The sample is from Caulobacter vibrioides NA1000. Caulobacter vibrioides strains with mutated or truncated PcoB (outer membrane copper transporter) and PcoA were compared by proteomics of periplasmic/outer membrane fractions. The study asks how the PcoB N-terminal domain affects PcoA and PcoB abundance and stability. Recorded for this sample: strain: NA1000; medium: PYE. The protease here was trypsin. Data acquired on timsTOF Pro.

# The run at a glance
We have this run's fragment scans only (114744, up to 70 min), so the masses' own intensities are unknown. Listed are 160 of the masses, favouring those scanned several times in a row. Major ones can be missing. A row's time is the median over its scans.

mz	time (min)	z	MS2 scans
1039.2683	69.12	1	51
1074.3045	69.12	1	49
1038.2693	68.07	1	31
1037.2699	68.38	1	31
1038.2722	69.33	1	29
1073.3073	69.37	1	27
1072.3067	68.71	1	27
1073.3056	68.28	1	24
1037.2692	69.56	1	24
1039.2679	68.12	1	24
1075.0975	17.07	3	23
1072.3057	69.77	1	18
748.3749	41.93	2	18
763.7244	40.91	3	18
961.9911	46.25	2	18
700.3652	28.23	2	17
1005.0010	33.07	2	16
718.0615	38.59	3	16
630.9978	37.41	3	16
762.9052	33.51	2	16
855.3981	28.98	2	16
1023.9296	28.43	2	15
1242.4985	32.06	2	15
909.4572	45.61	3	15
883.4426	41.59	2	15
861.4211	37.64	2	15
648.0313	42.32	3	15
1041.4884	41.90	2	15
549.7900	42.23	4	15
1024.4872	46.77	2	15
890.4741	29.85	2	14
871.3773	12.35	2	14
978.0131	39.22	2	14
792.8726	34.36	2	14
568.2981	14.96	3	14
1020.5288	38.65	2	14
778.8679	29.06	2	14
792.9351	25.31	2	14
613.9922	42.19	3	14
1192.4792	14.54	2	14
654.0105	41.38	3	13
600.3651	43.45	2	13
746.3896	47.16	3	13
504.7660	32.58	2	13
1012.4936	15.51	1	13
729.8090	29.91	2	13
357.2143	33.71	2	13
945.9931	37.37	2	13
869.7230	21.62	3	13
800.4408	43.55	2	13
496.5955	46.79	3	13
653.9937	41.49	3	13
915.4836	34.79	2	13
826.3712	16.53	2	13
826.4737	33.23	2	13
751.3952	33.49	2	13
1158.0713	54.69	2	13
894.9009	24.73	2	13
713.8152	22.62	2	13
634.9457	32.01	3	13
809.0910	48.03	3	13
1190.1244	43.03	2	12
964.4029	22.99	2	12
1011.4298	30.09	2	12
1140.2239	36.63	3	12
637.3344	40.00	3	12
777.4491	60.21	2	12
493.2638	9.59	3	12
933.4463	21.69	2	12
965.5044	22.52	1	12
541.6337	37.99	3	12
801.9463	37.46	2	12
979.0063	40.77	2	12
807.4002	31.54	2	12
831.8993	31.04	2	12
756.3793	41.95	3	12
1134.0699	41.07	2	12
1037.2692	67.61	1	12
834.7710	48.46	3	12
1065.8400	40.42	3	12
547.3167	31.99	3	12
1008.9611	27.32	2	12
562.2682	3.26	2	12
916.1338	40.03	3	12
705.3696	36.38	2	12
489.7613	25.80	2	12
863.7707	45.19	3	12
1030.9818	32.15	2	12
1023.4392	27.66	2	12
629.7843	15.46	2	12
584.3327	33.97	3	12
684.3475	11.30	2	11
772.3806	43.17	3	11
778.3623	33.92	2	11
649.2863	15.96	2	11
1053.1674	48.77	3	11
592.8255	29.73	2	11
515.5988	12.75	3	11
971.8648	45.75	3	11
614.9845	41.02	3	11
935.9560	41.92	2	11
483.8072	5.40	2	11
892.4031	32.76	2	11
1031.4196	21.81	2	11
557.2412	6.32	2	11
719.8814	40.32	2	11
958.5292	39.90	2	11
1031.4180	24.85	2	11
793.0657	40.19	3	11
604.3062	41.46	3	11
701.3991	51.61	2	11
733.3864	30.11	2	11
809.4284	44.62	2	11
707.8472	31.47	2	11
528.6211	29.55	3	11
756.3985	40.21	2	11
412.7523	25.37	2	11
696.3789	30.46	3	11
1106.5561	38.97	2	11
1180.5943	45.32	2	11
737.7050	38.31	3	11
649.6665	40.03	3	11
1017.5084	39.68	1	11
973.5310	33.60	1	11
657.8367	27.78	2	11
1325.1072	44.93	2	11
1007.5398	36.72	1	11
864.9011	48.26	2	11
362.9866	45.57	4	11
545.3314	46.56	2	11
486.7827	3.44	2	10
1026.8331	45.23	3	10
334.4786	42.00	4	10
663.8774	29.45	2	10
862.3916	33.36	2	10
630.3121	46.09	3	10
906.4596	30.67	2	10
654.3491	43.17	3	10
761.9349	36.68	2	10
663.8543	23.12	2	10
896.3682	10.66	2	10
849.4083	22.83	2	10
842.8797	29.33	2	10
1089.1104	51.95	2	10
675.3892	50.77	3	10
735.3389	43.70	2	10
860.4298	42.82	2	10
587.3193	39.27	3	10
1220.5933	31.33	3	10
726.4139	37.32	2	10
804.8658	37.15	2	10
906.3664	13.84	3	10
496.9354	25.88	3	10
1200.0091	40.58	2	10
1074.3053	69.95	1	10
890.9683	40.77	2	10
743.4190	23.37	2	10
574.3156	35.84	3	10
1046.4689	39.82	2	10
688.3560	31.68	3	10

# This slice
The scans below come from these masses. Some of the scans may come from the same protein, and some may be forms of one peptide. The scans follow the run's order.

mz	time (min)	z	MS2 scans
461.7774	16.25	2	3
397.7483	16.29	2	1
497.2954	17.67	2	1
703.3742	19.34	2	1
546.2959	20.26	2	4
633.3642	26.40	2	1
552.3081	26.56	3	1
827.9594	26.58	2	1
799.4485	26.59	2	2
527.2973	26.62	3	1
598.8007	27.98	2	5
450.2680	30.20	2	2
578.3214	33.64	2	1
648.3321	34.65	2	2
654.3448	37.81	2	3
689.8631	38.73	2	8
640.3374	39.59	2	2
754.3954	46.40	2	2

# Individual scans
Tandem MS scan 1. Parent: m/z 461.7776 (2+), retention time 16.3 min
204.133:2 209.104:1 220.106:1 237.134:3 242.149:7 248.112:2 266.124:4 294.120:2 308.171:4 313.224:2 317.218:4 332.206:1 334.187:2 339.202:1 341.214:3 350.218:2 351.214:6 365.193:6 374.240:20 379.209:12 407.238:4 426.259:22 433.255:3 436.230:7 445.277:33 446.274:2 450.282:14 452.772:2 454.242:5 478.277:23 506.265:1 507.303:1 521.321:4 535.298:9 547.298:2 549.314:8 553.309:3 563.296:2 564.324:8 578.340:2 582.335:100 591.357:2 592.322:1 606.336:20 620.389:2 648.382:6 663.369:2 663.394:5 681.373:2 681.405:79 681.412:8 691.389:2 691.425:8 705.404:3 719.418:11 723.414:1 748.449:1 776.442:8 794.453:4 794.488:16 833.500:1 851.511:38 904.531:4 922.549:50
Likeliest peptide: AGIVHAGIGK
Reliability: 0.99
Close rivals: none in contention
Source protein: Large ribosomal subunit protein uL1 (rplA, B8H0P3)
Annotated peaks: 204.133 (y2), 317.218 (y3), 374.240 (y4), 445.277 (y5), 582.335 (y6), 681.405 (y7), 794.488 (y8), 851.511 (y9), 426.259 (y9++), 242.149 (b3), 478.277 (b5), 549.314 (b6), 606.336 (b7), 719.418 (b8), 776.442 (b9), 450.282 (a5), 521.321 (a6), 578.340 (a7), 691.425 (a8), 748.449 (a9), 452.772 (precursor-H2O++), 922.549 (precursor), 209.104 (int. HA), 237.134 (int. VH), 266.124 (int. HAG), 308.171 (int. VHA), 350.218 (int. IVH), 365.193 (int. VHAG), 379.209 (int. HAGI), 407.238 (int. GIVH)

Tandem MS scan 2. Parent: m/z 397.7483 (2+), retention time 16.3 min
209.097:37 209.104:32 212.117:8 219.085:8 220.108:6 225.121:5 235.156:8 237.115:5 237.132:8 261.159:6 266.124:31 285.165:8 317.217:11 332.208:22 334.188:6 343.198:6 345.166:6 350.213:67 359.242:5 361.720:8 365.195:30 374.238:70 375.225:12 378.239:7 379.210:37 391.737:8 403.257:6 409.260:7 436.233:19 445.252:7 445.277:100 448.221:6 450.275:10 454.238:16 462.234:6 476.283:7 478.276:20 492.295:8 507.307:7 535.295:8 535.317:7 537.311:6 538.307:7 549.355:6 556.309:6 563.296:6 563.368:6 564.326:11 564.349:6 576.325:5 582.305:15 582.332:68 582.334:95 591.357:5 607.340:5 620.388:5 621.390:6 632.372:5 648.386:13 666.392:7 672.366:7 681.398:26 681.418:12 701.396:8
Relative to scan 1, the neutral mass is about 128.06 Da lighter. Recurring here: that scan's y3, y4, y5, y6 and y7. Shifted by that mass: that scan's b5 to 350.213 (b3 here), b7 to 478.276 (b5 here), b8 to 591.357 (b6 here), b9 to 648.386 (b7 here).
Likeliest peptide: IVHAGIGK
Reliability: 0.99
Close rivals: none in contention
Source protein: Large ribosomal subunit protein uL1 (rplA, B8H0P3)
Annotated peaks: 317.217 (y3), 374.238 (y4), 445.277 (y5), 582.334 (y6), 681.398 (y7), 350.213 (b3), 478.276 (b5), 591.357 (b6), 648.386 (b7), 332.208 (b3-H2O), 563.368 (a6), 620.388 (a7), 209.104 (int. HA), 237.132 (int. VH), 266.124 (int. HAG), 365.195 (int. VHAG), 379.210 (int. HAGI)

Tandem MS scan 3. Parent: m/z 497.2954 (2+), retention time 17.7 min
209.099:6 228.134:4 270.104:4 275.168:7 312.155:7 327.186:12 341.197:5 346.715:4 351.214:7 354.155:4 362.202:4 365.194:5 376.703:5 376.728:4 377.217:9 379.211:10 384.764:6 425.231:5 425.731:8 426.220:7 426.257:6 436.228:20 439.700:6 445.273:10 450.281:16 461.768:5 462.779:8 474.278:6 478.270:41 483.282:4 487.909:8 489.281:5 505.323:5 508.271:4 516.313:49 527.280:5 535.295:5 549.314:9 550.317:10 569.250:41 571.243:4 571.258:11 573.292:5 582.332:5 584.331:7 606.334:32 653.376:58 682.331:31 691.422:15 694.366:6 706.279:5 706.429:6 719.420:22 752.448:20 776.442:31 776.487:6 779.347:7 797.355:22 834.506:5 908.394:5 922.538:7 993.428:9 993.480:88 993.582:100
Relative to scan 1, the neutral mass is about 71.04 Da heavier. The peaks in common include that scan's b5, b6, b7, b8 and b9. Moved by the same mass: that scan's y2 to 275.168 (y3 here), y4 to 445.273 (y5 here), y5 to 516.313 (y6 here), y6 to 653.376 (y7 here), y7 to 752.448 (y8 here).
Likeliest peptide: AGIVHAGIGKA
Reliability: 0.99
Close rivals: none in contention
Source protein: Large ribosomal subunit protein uL1 (rplA, B8H0P3)
Annotated peaks: 275.168 (y3), 445.273 (y5), 516.313 (y6), 653.376 (y7), 327.186 (y7++), 752.448 (y8), 376.728 (y8++), 922.538 (y10), 478.270 (b5), 549.314 (b6), 606.334 (b7), 719.420 (b8), 776.442 (b9), 351.214 (b8-H2O++), 450.281 (a5), 691.422 (a8), 993.582 (precursor), 228.134 (int. GIG), 365.194 (int. VHAG), 379.211 (int. HAGI)

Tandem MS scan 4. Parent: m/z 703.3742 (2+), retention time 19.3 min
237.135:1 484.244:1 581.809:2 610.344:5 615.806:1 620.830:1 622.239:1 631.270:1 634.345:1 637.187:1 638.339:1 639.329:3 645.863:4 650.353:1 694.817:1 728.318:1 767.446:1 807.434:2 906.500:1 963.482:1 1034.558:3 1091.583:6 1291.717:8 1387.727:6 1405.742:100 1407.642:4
Likeliest peptide: DAKGGAVEFRVEK
Reliability: 0.90
Close rivals: none in contention
Source protein: Large ribosomal subunit protein uL1 (rplA, B8H0P3)
Annotated peaks: 807.434 (y6), 906.500 (y7), 1034.558 (y9), 1091.583 (y10), 610.344 (y11++), 645.863 (y12++), 1405.742 (precursor)

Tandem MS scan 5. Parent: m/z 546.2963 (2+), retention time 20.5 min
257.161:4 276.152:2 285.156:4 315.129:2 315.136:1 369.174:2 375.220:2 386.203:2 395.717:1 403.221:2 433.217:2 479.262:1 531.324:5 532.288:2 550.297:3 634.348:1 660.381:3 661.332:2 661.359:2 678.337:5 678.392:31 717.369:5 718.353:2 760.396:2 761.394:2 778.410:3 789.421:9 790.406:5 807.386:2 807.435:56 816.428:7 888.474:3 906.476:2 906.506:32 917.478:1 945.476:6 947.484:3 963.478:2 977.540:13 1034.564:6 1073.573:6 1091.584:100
Compared with scan 4, this peptide measures about 314.16 Da lighter. Shared peaks include that scan's y6, y7 and y9.
Likeliest peptide: GGAVEFRVEK
Reliability: 0.99
Close rivals: none in contention
Source protein: Large ribosomal subunit protein uL1 (rplA, B8H0P3)
Annotated peaks: 276.152 (y2), 375.220 (y3), 531.324 (y4), 678.392 (y5), 807.435 (y6), 906.506 (y7), 977.540 (y8), 1034.564 (y9), 285.156 (b4), 717.369 (b7), 816.428 (b8), 945.476 (b9), 660.381 (y5-H2O), 661.359 (y5-NH3), 789.421 (y6-H2O), 790.406 (y6-NH3), 257.161 (a4), 917.478 (a9), 1091.584 (precursor), 433.217 (int. EFR), 532.288 (int. VEFR)

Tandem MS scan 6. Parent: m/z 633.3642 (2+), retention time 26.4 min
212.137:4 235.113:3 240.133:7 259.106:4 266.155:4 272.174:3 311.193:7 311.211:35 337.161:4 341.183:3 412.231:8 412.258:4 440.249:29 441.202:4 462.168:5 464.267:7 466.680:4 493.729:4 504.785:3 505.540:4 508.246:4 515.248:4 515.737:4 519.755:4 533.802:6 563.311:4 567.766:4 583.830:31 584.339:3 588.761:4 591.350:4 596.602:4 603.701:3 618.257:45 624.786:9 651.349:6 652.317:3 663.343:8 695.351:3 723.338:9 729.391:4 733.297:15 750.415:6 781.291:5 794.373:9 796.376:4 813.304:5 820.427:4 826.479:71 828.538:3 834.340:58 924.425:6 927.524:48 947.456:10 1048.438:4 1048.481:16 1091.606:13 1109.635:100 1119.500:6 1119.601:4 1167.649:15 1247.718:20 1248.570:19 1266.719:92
Likeliest peptide: VGT[-18.0106]VTPNVAQAVK
Reliability: 0.85
Close rivals: none in contention
Source protein: Large ribosomal subunit protein uL1 (rplA, B8H0P3)
Annotated peaks: 826.479 (y8), 927.524 (y9), 464.267 (y9++), 1109.635 (y11), 583.830 (y12++), 240.133 (b3), 440.249 (b5), 651.349 (b7), 750.415 (b8), 1119.601 (b12), 1091.606 (y11-H2O), 212.137 (a3), 412.258 (a5), 341.183 (int. GT[-18.0106]VT)

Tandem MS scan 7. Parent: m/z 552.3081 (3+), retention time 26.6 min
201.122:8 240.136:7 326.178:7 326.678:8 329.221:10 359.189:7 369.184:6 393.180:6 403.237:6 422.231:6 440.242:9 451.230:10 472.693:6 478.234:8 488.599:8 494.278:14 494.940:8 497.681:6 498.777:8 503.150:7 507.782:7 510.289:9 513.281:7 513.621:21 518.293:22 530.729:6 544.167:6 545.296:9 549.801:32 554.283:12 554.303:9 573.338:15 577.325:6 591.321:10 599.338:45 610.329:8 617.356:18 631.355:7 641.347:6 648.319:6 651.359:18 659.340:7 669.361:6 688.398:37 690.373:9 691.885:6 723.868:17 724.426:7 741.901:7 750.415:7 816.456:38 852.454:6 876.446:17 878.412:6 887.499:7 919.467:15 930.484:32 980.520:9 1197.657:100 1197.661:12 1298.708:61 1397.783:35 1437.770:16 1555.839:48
Likeliest peptide: VGTVTPNVAQAVK[+57.0215]DAK
Reliability: 0.65
Close rivals: VGTVTPNVAQAVKDAK[+57.0215] - 0.05
The fragments leave the site open.
Source protein: Large ribosomal subunit protein uL1 (rplA, B8H0P3), if the peptide is right
Annotated peaks, assuming the first: 518.293 (y4), 617.356 (y5), 688.398 (y6), 816.456 (y7), 887.499 (y8), 1197.657 (y11), 599.338 (y11++), 1298.708 (y12), 1397.783 (y13), 1555.839 (y15), 669.361 (b7), 1437.770 (b14), 201.122 (y2-NH3), 641.347 (y12-NH3++), 240.136 (b3-H2O), 750.415 (b8-H2O), 359.189 (int. GTVT)

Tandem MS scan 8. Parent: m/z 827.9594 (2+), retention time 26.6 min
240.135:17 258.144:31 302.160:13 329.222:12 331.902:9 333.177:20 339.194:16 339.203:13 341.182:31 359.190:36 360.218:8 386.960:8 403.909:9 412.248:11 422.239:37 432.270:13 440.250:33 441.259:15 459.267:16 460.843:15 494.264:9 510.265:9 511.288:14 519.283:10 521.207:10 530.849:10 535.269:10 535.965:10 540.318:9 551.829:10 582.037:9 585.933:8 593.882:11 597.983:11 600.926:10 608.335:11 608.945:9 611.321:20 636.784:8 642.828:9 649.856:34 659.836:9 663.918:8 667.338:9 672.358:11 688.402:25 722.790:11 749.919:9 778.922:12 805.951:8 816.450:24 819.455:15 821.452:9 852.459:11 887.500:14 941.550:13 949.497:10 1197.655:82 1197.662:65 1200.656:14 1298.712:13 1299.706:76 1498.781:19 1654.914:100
Likeliest peptide: VGTVTPNVAQAVK[+57.0215]DAK
Reliability: 0.70
Close rivals: none in contention
Source protein: Large ribosomal subunit protein uL1 (rplA, B8H0P3), if the peptide is right
Annotated peaks: 333.177 (y3), 688.402 (y6), 816.450 (y7), 887.500 (y8), 1197.655 (y11), 1298.712 (y12), 649.856 (y12++), 749.919 (y14++), 258.144 (b3), 240.135 (b3-H2O), 339.203 (b4-H2O), 440.250 (b5-H2O), 821.452 (b9-H2O), 949.497 (b10-H2O), 819.455 (precursor-NH3++), 1654.914 (precursor), 359.190 (int. GTVT), 510.265 (int. PNVAQ)

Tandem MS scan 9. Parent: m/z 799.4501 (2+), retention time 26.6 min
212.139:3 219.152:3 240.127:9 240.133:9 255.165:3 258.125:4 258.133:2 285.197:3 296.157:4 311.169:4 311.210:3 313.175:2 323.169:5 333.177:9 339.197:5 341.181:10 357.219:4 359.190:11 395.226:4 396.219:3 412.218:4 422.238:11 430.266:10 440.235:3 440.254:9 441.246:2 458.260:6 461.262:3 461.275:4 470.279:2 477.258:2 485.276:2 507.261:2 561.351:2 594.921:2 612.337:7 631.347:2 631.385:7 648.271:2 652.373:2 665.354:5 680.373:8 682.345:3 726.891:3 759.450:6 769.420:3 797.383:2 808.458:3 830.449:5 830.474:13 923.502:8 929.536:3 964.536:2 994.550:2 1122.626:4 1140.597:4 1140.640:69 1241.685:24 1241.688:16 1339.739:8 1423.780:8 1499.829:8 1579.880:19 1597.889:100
Likeliest peptide: VGTVTPNVAQAVKDAK
Reliability: 0.99
Close rivals: none in contention
Source protein: Large ribosomal subunit protein uL1 (rplA, B8H0P3)
Annotated peaks: 333.177 (y3), 461.275 (y4), 631.385 (y6), 759.450 (y7), 830.474 (y8), 929.536 (y9), 1140.640 (y11), 1241.685 (y12), 357.219 (b4), 458.260 (b5), 1122.626 (y11-H2O), 612.337 (y12-H2O++), 1423.780 (y14-H2O), 240.133 (b3-H2O), 339.197 (b4-H2O), 440.254 (b5-H2O), 430.266 (a5), 1597.889 (precursor), 412.218 (int. VTPN)

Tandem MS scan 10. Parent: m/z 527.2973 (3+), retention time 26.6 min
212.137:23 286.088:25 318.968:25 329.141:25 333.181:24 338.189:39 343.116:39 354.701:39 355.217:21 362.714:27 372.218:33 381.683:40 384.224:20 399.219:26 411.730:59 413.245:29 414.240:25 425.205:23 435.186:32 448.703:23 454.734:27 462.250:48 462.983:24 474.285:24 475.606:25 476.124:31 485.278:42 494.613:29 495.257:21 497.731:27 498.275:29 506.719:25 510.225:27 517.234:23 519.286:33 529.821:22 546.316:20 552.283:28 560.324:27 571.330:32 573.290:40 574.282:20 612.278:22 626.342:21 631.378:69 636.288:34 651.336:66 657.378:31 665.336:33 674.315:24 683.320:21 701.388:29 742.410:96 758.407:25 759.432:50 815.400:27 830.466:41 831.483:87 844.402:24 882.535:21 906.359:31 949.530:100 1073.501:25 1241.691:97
Likeliest peptide: VGT[-18.0106]VTPNVAQAVKDAK
Reliability: 0.30
Close rivals: VGTVT[-18.0106]PNVAQAVKDAK - 0.10
The fragments leave the site open.
Source protein: Large ribosomal subunit protein uL1 (rplA, B8H0P3), if the peptide is right
Annotated peaks, assuming the first: 333.181 (y3), 631.378 (y6), 759.432 (y7), 830.466 (y8), 1241.691 (y12), 651.336 (b7), 742.410 (y7-NH3), 519.286 (b6-H2O), 212.137 (a3)

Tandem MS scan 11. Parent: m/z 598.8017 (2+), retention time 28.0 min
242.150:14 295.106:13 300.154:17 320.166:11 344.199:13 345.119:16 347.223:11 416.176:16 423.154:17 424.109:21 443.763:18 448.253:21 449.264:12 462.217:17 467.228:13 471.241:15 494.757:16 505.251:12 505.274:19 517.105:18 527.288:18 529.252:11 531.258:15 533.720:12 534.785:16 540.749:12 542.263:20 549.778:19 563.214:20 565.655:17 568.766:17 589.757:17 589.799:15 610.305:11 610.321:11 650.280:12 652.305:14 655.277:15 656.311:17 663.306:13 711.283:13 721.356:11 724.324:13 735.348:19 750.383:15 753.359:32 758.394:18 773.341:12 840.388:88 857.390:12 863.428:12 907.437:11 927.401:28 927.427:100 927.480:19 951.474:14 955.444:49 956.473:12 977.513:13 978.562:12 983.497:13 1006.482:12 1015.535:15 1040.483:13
Likeliest peptide: VGLSSTM[+15.9949]GPGFK
Reliability: 0.99
Close rivals: none in contention
Source protein: Large ribosomal subunit protein uL1 (rplA, B8H0P3)
Annotated peaks: 448.253 (y4), 505.274 (y5), 652.305 (y6), 753.359 (y7), 840.388 (y8), 927.427 (y9), 735.348 (y7-H2O), 540.749 (y11-NH3++), 527.288 (b6-H2O), 589.799 (precursor-H2O++), 423.154 (int. SSTM[+15.9949])

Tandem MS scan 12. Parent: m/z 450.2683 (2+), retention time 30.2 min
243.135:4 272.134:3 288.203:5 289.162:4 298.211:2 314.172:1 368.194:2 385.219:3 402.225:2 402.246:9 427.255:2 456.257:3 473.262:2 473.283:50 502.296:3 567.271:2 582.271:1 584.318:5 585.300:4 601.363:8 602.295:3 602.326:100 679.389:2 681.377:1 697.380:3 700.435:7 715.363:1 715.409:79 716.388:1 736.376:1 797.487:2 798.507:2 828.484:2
Likeliest peptide: ALIEALNR
Reliability: 0.99
Close rivals: none in contention
Source protein: Large ribosomal subunit protein uL1 (rplA, B8H0P3)
Annotated peaks: 289.162 (y2), 402.246 (y3), 473.283 (y4), 602.326 (y5), 715.409 (y6), 298.211 (b3), 427.255 (b4), 272.134 (y2-NH3), 385.219 (y3-NH3), 456.257 (y4-NH3), 584.318 (y5-H2O), 585.300 (y5-NH3), 243.135 (int. IE), 314.172 (int. IEA)
Probably mixed in: TPVVVDLR (2+), giving 288.203 (y2), 502.296 (y4), 601.363 (y5), 700.435 (y6), 797.487 (y7)

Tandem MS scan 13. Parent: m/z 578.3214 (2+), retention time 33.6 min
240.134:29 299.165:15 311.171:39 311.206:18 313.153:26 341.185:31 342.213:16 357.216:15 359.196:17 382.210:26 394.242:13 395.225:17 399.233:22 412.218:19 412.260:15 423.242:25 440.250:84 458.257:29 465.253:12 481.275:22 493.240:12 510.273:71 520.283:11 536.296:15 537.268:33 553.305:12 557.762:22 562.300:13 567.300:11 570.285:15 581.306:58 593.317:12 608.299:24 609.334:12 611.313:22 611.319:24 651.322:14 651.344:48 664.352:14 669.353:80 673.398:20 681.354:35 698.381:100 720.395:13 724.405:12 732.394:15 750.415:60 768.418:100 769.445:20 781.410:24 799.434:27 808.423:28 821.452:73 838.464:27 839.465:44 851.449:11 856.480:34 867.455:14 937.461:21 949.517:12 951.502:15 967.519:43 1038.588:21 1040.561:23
Relative to scan 9, the neutral mass is about 442.26 Da lighter. Shared peaks include that scan's b4 and b5. Moved by the same mass: that scan's y11 to 698.381 (y7 here), y12 to 799.434 (y8 here).
Likeliest peptide: VGTVTPNVAQAV
Reliability: 0.99
Close rivals: none in contention
Source protein: Large ribosomal subunit protein uL1 (rplA, B8H0P3)
Annotated peaks: 698.381 (y7), 799.434 (y8), 357.216 (b4), 458.257 (b5), 669.353 (b7), 768.418 (b8), 839.465 (b9), 967.519 (b10), 681.354 (y7-NH3), 781.410 (y8-H2O), 240.134 (b3-H2O), 440.250 (b5-H2O), 651.344 (b7-H2O), 750.415 (b8-H2O), 821.452 (b9-H2O), 949.517 (b10-H2O), 311.171 (int. PNV), 313.153 (int. TPN), 382.210 (int. PNVA), 412.218 (int. VTPN), 581.306 (int. PNVAQA)

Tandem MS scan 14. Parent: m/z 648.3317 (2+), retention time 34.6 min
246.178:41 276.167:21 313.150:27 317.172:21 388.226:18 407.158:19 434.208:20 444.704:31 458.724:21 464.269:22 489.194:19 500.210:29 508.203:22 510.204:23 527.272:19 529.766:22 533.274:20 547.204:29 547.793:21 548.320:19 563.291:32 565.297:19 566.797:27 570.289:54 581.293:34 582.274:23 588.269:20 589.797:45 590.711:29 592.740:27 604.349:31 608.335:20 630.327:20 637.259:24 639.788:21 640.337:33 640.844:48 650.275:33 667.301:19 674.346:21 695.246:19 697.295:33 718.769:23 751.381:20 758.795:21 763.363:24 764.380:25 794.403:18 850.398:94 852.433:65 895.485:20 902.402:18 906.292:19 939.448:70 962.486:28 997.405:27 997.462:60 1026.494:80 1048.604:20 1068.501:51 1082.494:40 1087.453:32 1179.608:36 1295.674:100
Compared with scan 11, this peptide measures about 99.06 Da heavier. Shifted by that mass: scan 11's y6 to 751.381 (y7 here), y7 to 852.433 (y8 here), y8 to 939.448 (y9 here), y9 to 1026.494 (y10 here).
Likeliest peptide: VGLSSTM[+15.9949]GPGFKV
Reliability: 0.90
Close rivals: none in contention
Source protein: Large ribosomal subunit protein uL1 (rplA, B8H0P3)
Annotated peaks: 246.178 (y2), 604.349 (y6), 751.381 (y7), 852.433 (y8), 939.448 (y9), 1026.494 (y10), 570.289 (y11++), 589.797 (b12++), 527.272 (b6-H2O), 581.293 (b12-NH3++), 1295.674 (precursor)

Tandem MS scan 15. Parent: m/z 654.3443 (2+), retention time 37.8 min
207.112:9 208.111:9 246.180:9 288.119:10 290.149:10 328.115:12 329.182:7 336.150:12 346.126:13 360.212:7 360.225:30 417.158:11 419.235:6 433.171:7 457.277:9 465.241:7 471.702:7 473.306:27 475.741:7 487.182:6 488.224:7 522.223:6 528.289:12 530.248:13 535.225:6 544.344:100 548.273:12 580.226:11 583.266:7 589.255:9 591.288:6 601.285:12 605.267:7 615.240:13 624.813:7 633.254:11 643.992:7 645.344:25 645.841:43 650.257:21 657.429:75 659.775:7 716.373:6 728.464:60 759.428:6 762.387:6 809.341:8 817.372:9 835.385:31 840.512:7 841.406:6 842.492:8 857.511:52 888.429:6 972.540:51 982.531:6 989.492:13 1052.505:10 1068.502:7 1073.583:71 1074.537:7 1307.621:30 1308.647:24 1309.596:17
Likeliest peptide: SFTDEALAINVK
Reliability: 0.99
Close rivals: none in contention
Source protein: Large ribosomal subunit protein uL1 (rplA, B8H0P3)
Annotated peaks: 246.180 (y2), 360.225 (y3), 473.306 (y4), 544.344 (y5), 657.429 (y6), 728.464 (y7), 857.511 (y8), 972.540 (y9), 1073.583 (y10), 336.150 (b3), 580.226 (b5), 835.385 (b8), 528.289 (y10-H2O++), 433.171 (b4-H2O), 633.254 (b6-H2O), 817.372 (b8-H2O), 207.112 (a2), 645.344 (precursor-H2O++), 645.841 (precursor-NH3++), 328.115 (int. TDE-H2O), 346.126 (int. TDE), 417.158 (int. TDEA)

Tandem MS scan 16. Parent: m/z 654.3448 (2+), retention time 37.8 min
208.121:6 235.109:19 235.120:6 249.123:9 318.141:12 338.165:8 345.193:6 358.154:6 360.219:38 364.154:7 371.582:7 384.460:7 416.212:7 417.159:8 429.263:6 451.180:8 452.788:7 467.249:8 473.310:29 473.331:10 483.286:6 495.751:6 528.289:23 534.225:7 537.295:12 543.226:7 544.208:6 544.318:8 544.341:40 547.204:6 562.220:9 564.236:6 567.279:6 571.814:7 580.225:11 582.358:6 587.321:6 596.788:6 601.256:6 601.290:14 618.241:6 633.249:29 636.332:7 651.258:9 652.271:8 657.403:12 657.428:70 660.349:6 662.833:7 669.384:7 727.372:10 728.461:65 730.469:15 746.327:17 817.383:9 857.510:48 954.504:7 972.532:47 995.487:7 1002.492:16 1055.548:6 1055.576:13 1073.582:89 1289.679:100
The same precursor as scan 15 and at about the same time. Recurring here: scan 15's y3, y4, y5, y6, y7, y8, y9 and y10.
Likeliest peptide: SFTDEALAINVK
Reliability: 0.99
Close rivals: none in contention
Source protein: Large ribosomal subunit protein uL1 (rplA, B8H0P3)
Annotated peaks: 360.219 (y3), 473.310 (y4), 544.341 (y5), 657.428 (y6), 728.461 (y7), 857.510 (y8), 429.263 (y8++), 972.532 (y9), 1073.582 (y10), 537.295 (y10++), 235.109 (b2), 451.180 (b4), 580.225 (b5), 651.258 (b6), 1055.576 (y10-H2O), 528.289 (y10-H2O++), 318.141 (b3-H2O), 562.220 (b5-H2O), 633.249 (b6-H2O), 746.327 (b7-H2O), 817.383 (b8-H2O), 249.123 (int. FT), 417.159 (int. TDEA)

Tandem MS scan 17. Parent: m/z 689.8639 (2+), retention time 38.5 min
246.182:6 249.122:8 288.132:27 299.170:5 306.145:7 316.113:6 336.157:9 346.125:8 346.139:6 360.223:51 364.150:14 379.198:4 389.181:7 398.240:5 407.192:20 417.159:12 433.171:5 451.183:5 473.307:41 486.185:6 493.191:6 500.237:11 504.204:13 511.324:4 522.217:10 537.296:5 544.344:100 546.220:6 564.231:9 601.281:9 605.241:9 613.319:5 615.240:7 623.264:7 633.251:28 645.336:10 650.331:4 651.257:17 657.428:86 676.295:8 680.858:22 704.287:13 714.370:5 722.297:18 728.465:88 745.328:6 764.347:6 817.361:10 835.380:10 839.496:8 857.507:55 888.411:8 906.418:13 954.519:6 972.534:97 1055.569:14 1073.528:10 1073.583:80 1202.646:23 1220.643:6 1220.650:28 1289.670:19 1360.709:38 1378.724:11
Compared with scan 16, this peptide measures about 71.04 Da heavier. Recurring here: scan 16's y4, y5, y6, y7, y8, y9, y10 and y10++. Moved by the same mass: scan 16's b2 to 306.145 (b3 here), b4 to 522.217 (b5 here), b5 to 651.257 (b6 here), b6 to 722.297 (b7 here).
Likeliest peptide: ASFTDEALAINVK
Reliability: 0.99
Close rivals: none in contention
Source protein: Large ribosomal subunit protein uL1 (rplA, B8H0P3)
Annotated peaks: 246.182 (y2), 360.223 (y3), 473.307 (y4), 544.344 (y5), 657.428 (y6), 728.465 (y7), 857.507 (y8), 972.534 (y9), 1073.583 (y10), 537.296 (y10++), 1220.650 (y11), 306.145 (b3), 407.192 (b4), 522.217 (b5), 651.257 (b6), 722.297 (b7), 835.380 (b8), 906.418 (b9), 839.496 (y8-H2O), 954.519 (y9-H2O), 1055.569 (y10-H2O), 1202.646 (y11-H2O), 1289.670 (y12-H2O), 645.336 (y12-H2O++), 288.132 (b3-H2O), 389.181 (b4-H2O), 504.204 (b5-H2O), 633.251 (b6-H2O), 704.287 (b7-H2O), 888.411 (b9-H2O), 379.198 (a4), 623.264 (a6), 680.858 (precursor-H2O++), 1378.724 (precursor), 249.122 (int. FT), 299.170 (int. AIN), 316.113 (int. DEA), 336.157 (int. SFT), 346.125 (int. TDE), 346.139 (int. FTD-H2O), 364.150 (int. FTD), 398.240 (int. AINV), 417.159 (int. TDEA), 451.183 (int. SFTD), 493.191 (int. FTDE)

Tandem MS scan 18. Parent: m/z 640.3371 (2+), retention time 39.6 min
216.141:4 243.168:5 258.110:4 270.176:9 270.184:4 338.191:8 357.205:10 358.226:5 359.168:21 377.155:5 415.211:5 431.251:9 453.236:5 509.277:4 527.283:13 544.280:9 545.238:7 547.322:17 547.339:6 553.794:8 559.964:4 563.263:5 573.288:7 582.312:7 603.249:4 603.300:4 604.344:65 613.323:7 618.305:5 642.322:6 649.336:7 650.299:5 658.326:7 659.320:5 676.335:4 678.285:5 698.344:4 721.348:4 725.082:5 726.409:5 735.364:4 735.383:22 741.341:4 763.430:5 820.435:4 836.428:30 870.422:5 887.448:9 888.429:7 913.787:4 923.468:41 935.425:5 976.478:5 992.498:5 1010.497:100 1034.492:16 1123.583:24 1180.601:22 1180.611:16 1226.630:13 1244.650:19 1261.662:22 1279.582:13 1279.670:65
Relative to scan 14, the neutral mass is about 15.99 Da lighter. The peaks in common include scan 14's y6. Shifted by that mass: scan 14's y7 to 735.383, y8 to 836.428, y9 to 923.468, y10 to 1010.497.
Likeliest peptide: VGLSSTMGPGFKV
Reliability: 0.99
Close rivals: none in contention
Source protein: Large ribosomal subunit protein uL1 (rplA, B8H0P3)
Annotated peaks: 547.322 (y5), 604.344 (y6), 735.383 (y7), 836.428 (y8), 923.468 (y9), 1010.497 (y10), 1123.583 (y11), 1180.601 (y12), 270.184 (b3), 676.335 (b7), 1034.492 (b11), 453.236 (y9-H2O++), 992.498 (y10-H2O), 527.283 (b6-H2O), 658.326 (b7-H2O), 573.288 (b12-NH3++), 1279.670 (precursor)

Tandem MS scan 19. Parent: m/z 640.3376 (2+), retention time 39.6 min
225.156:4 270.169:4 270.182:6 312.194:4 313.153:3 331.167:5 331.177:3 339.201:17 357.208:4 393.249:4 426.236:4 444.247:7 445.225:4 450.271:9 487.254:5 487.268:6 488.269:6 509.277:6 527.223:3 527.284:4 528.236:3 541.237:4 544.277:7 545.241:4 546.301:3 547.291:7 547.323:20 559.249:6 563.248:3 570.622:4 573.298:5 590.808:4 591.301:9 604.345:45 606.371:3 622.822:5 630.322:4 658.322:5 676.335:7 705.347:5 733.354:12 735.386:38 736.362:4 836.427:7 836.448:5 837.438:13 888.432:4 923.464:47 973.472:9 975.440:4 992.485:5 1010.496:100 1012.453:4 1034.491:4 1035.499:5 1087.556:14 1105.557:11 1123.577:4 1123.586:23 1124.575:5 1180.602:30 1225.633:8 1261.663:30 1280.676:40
Same precursor as scan 18 and at about the same time. Shared peaks include scan 18's y5, y6, y7, y8, y9, y10, y11 and y12.
Likeliest peptide: VGLSSTMGPGFKV
Reliability: 0.99
Close rivals: none in contention
Source protein: Large ribosomal subunit protein uL1 (rplA, B8H0P3)
Annotated peaks: 393.249 (y3), 450.271 (y4), 547.323 (y5), 604.345 (y6), 735.386 (y7), 836.427 (y8), 923.464 (y9), 1010.496 (y10), 1123.586 (y11), 1180.602 (y12), 590.808 (y12++), 270.182 (b3), 357.208 (b4), 444.247 (b5), 676.335 (b7), 733.354 (b8), 1034.491 (b11), 992.485 (y10-H2O), 1105.557 (y11-H2O), 339.201 (b4-H2O), 426.236 (b5-H2O), 527.284 (b6-H2O), 658.322 (b7-H2O), 1035.499 (b11 iso1)

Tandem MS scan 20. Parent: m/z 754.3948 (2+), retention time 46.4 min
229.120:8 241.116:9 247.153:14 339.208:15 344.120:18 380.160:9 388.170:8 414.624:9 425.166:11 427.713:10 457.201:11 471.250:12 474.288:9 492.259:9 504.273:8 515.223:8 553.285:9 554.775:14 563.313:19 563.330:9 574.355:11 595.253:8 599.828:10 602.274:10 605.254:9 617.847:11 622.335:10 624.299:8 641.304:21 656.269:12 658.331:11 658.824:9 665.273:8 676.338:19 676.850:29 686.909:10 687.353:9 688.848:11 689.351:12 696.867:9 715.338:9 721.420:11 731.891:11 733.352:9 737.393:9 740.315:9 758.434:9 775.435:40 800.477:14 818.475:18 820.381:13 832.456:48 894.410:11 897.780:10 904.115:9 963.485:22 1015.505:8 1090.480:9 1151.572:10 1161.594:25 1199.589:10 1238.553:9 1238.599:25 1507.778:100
Compared with scan 19, this peptide measures about 228.11 Da heavier. Shared peaks include scan 19's b7 and b8. Shifted by that mass: scan 19's y5 to 775.435 (y7 here), y6 to 832.456 (y8 here), y7 to 963.485 (y9 here), y9 to 1151.572 (y11 here), y10 to 1238.599 (y12 here).
Likeliest peptide: VGLSSTMGPGFKVDI
Reliability: 0.99
Close rivals: none in contention
Source protein: Large ribosomal subunit protein uL1 (rplA, B8H0P3)
Annotated peaks: 474.288 (y4), 775.435 (y7), 832.456 (y8), 963.485 (y9), 1151.572 (y11), 1238.599 (y12), 676.338 (b7), 733.352 (b8), 688.848 (b14++), 229.120 (y2-H2O), 339.208 (b4-H2O), 658.331 (b7-H2O), 715.338 (b8-H2O), 622.335 (b13-H2O++), 1507.778 (precursor), 689.351 (b14++ iso1)

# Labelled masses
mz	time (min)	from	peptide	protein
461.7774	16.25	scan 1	AGIVHAGIGK	rplA
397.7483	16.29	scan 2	IVHAGIGK	rplA
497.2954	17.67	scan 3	AGIVHAGIGKA	rplA
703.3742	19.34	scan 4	DAKGGAVEFRVEK	rplA
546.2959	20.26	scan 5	GGAVEFRVEK	rplA
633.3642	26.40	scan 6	VGT[-18.0106]VTPNVAQAVK	rplA
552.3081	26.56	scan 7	VGTVTPNVAQAVK[+57.0215]DAK (uncertain)	rplA, if the peptide is right
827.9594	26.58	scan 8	VGTVTPNVAQAVK[+57.0215]DAK (uncertain)	rplA, if the peptide is right
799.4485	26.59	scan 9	VGTVTPNVAQAVKDAK	rplA
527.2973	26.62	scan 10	VGT[-18.0106]VTPNVAQAVKDAK (only a guess)	rplA, if the peptide is right
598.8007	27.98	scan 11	VGLSSTM[+15.9949]GPGFK	rplA
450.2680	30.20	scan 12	ALIEALNR	rplA
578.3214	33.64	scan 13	VGTVTPNVAQAV	rplA
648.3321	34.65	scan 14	VGLSSTM[+15.9949]GPGFKV	rplA
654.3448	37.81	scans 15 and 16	SFTDEALAINVK	rplA
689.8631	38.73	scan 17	ASFTDEALAINVK	rplA
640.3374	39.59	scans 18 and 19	VGLSSTMGPGFKV	rplA
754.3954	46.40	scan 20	VGLSSTMGPGFKVDI	rplA

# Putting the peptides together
- Scans 1, 2, 3, 4, 5, 6, 9, 11, 12, 13, 14, 15, 16, 17, 18, 19 and 20: 14 peptides of Large ribosomal subunit protein uL1 (rplA, B8H0P3). These scans cover residues 140-196 and 210-224 of its 229 residues. Scans 7, 8 and 10 may belong here too.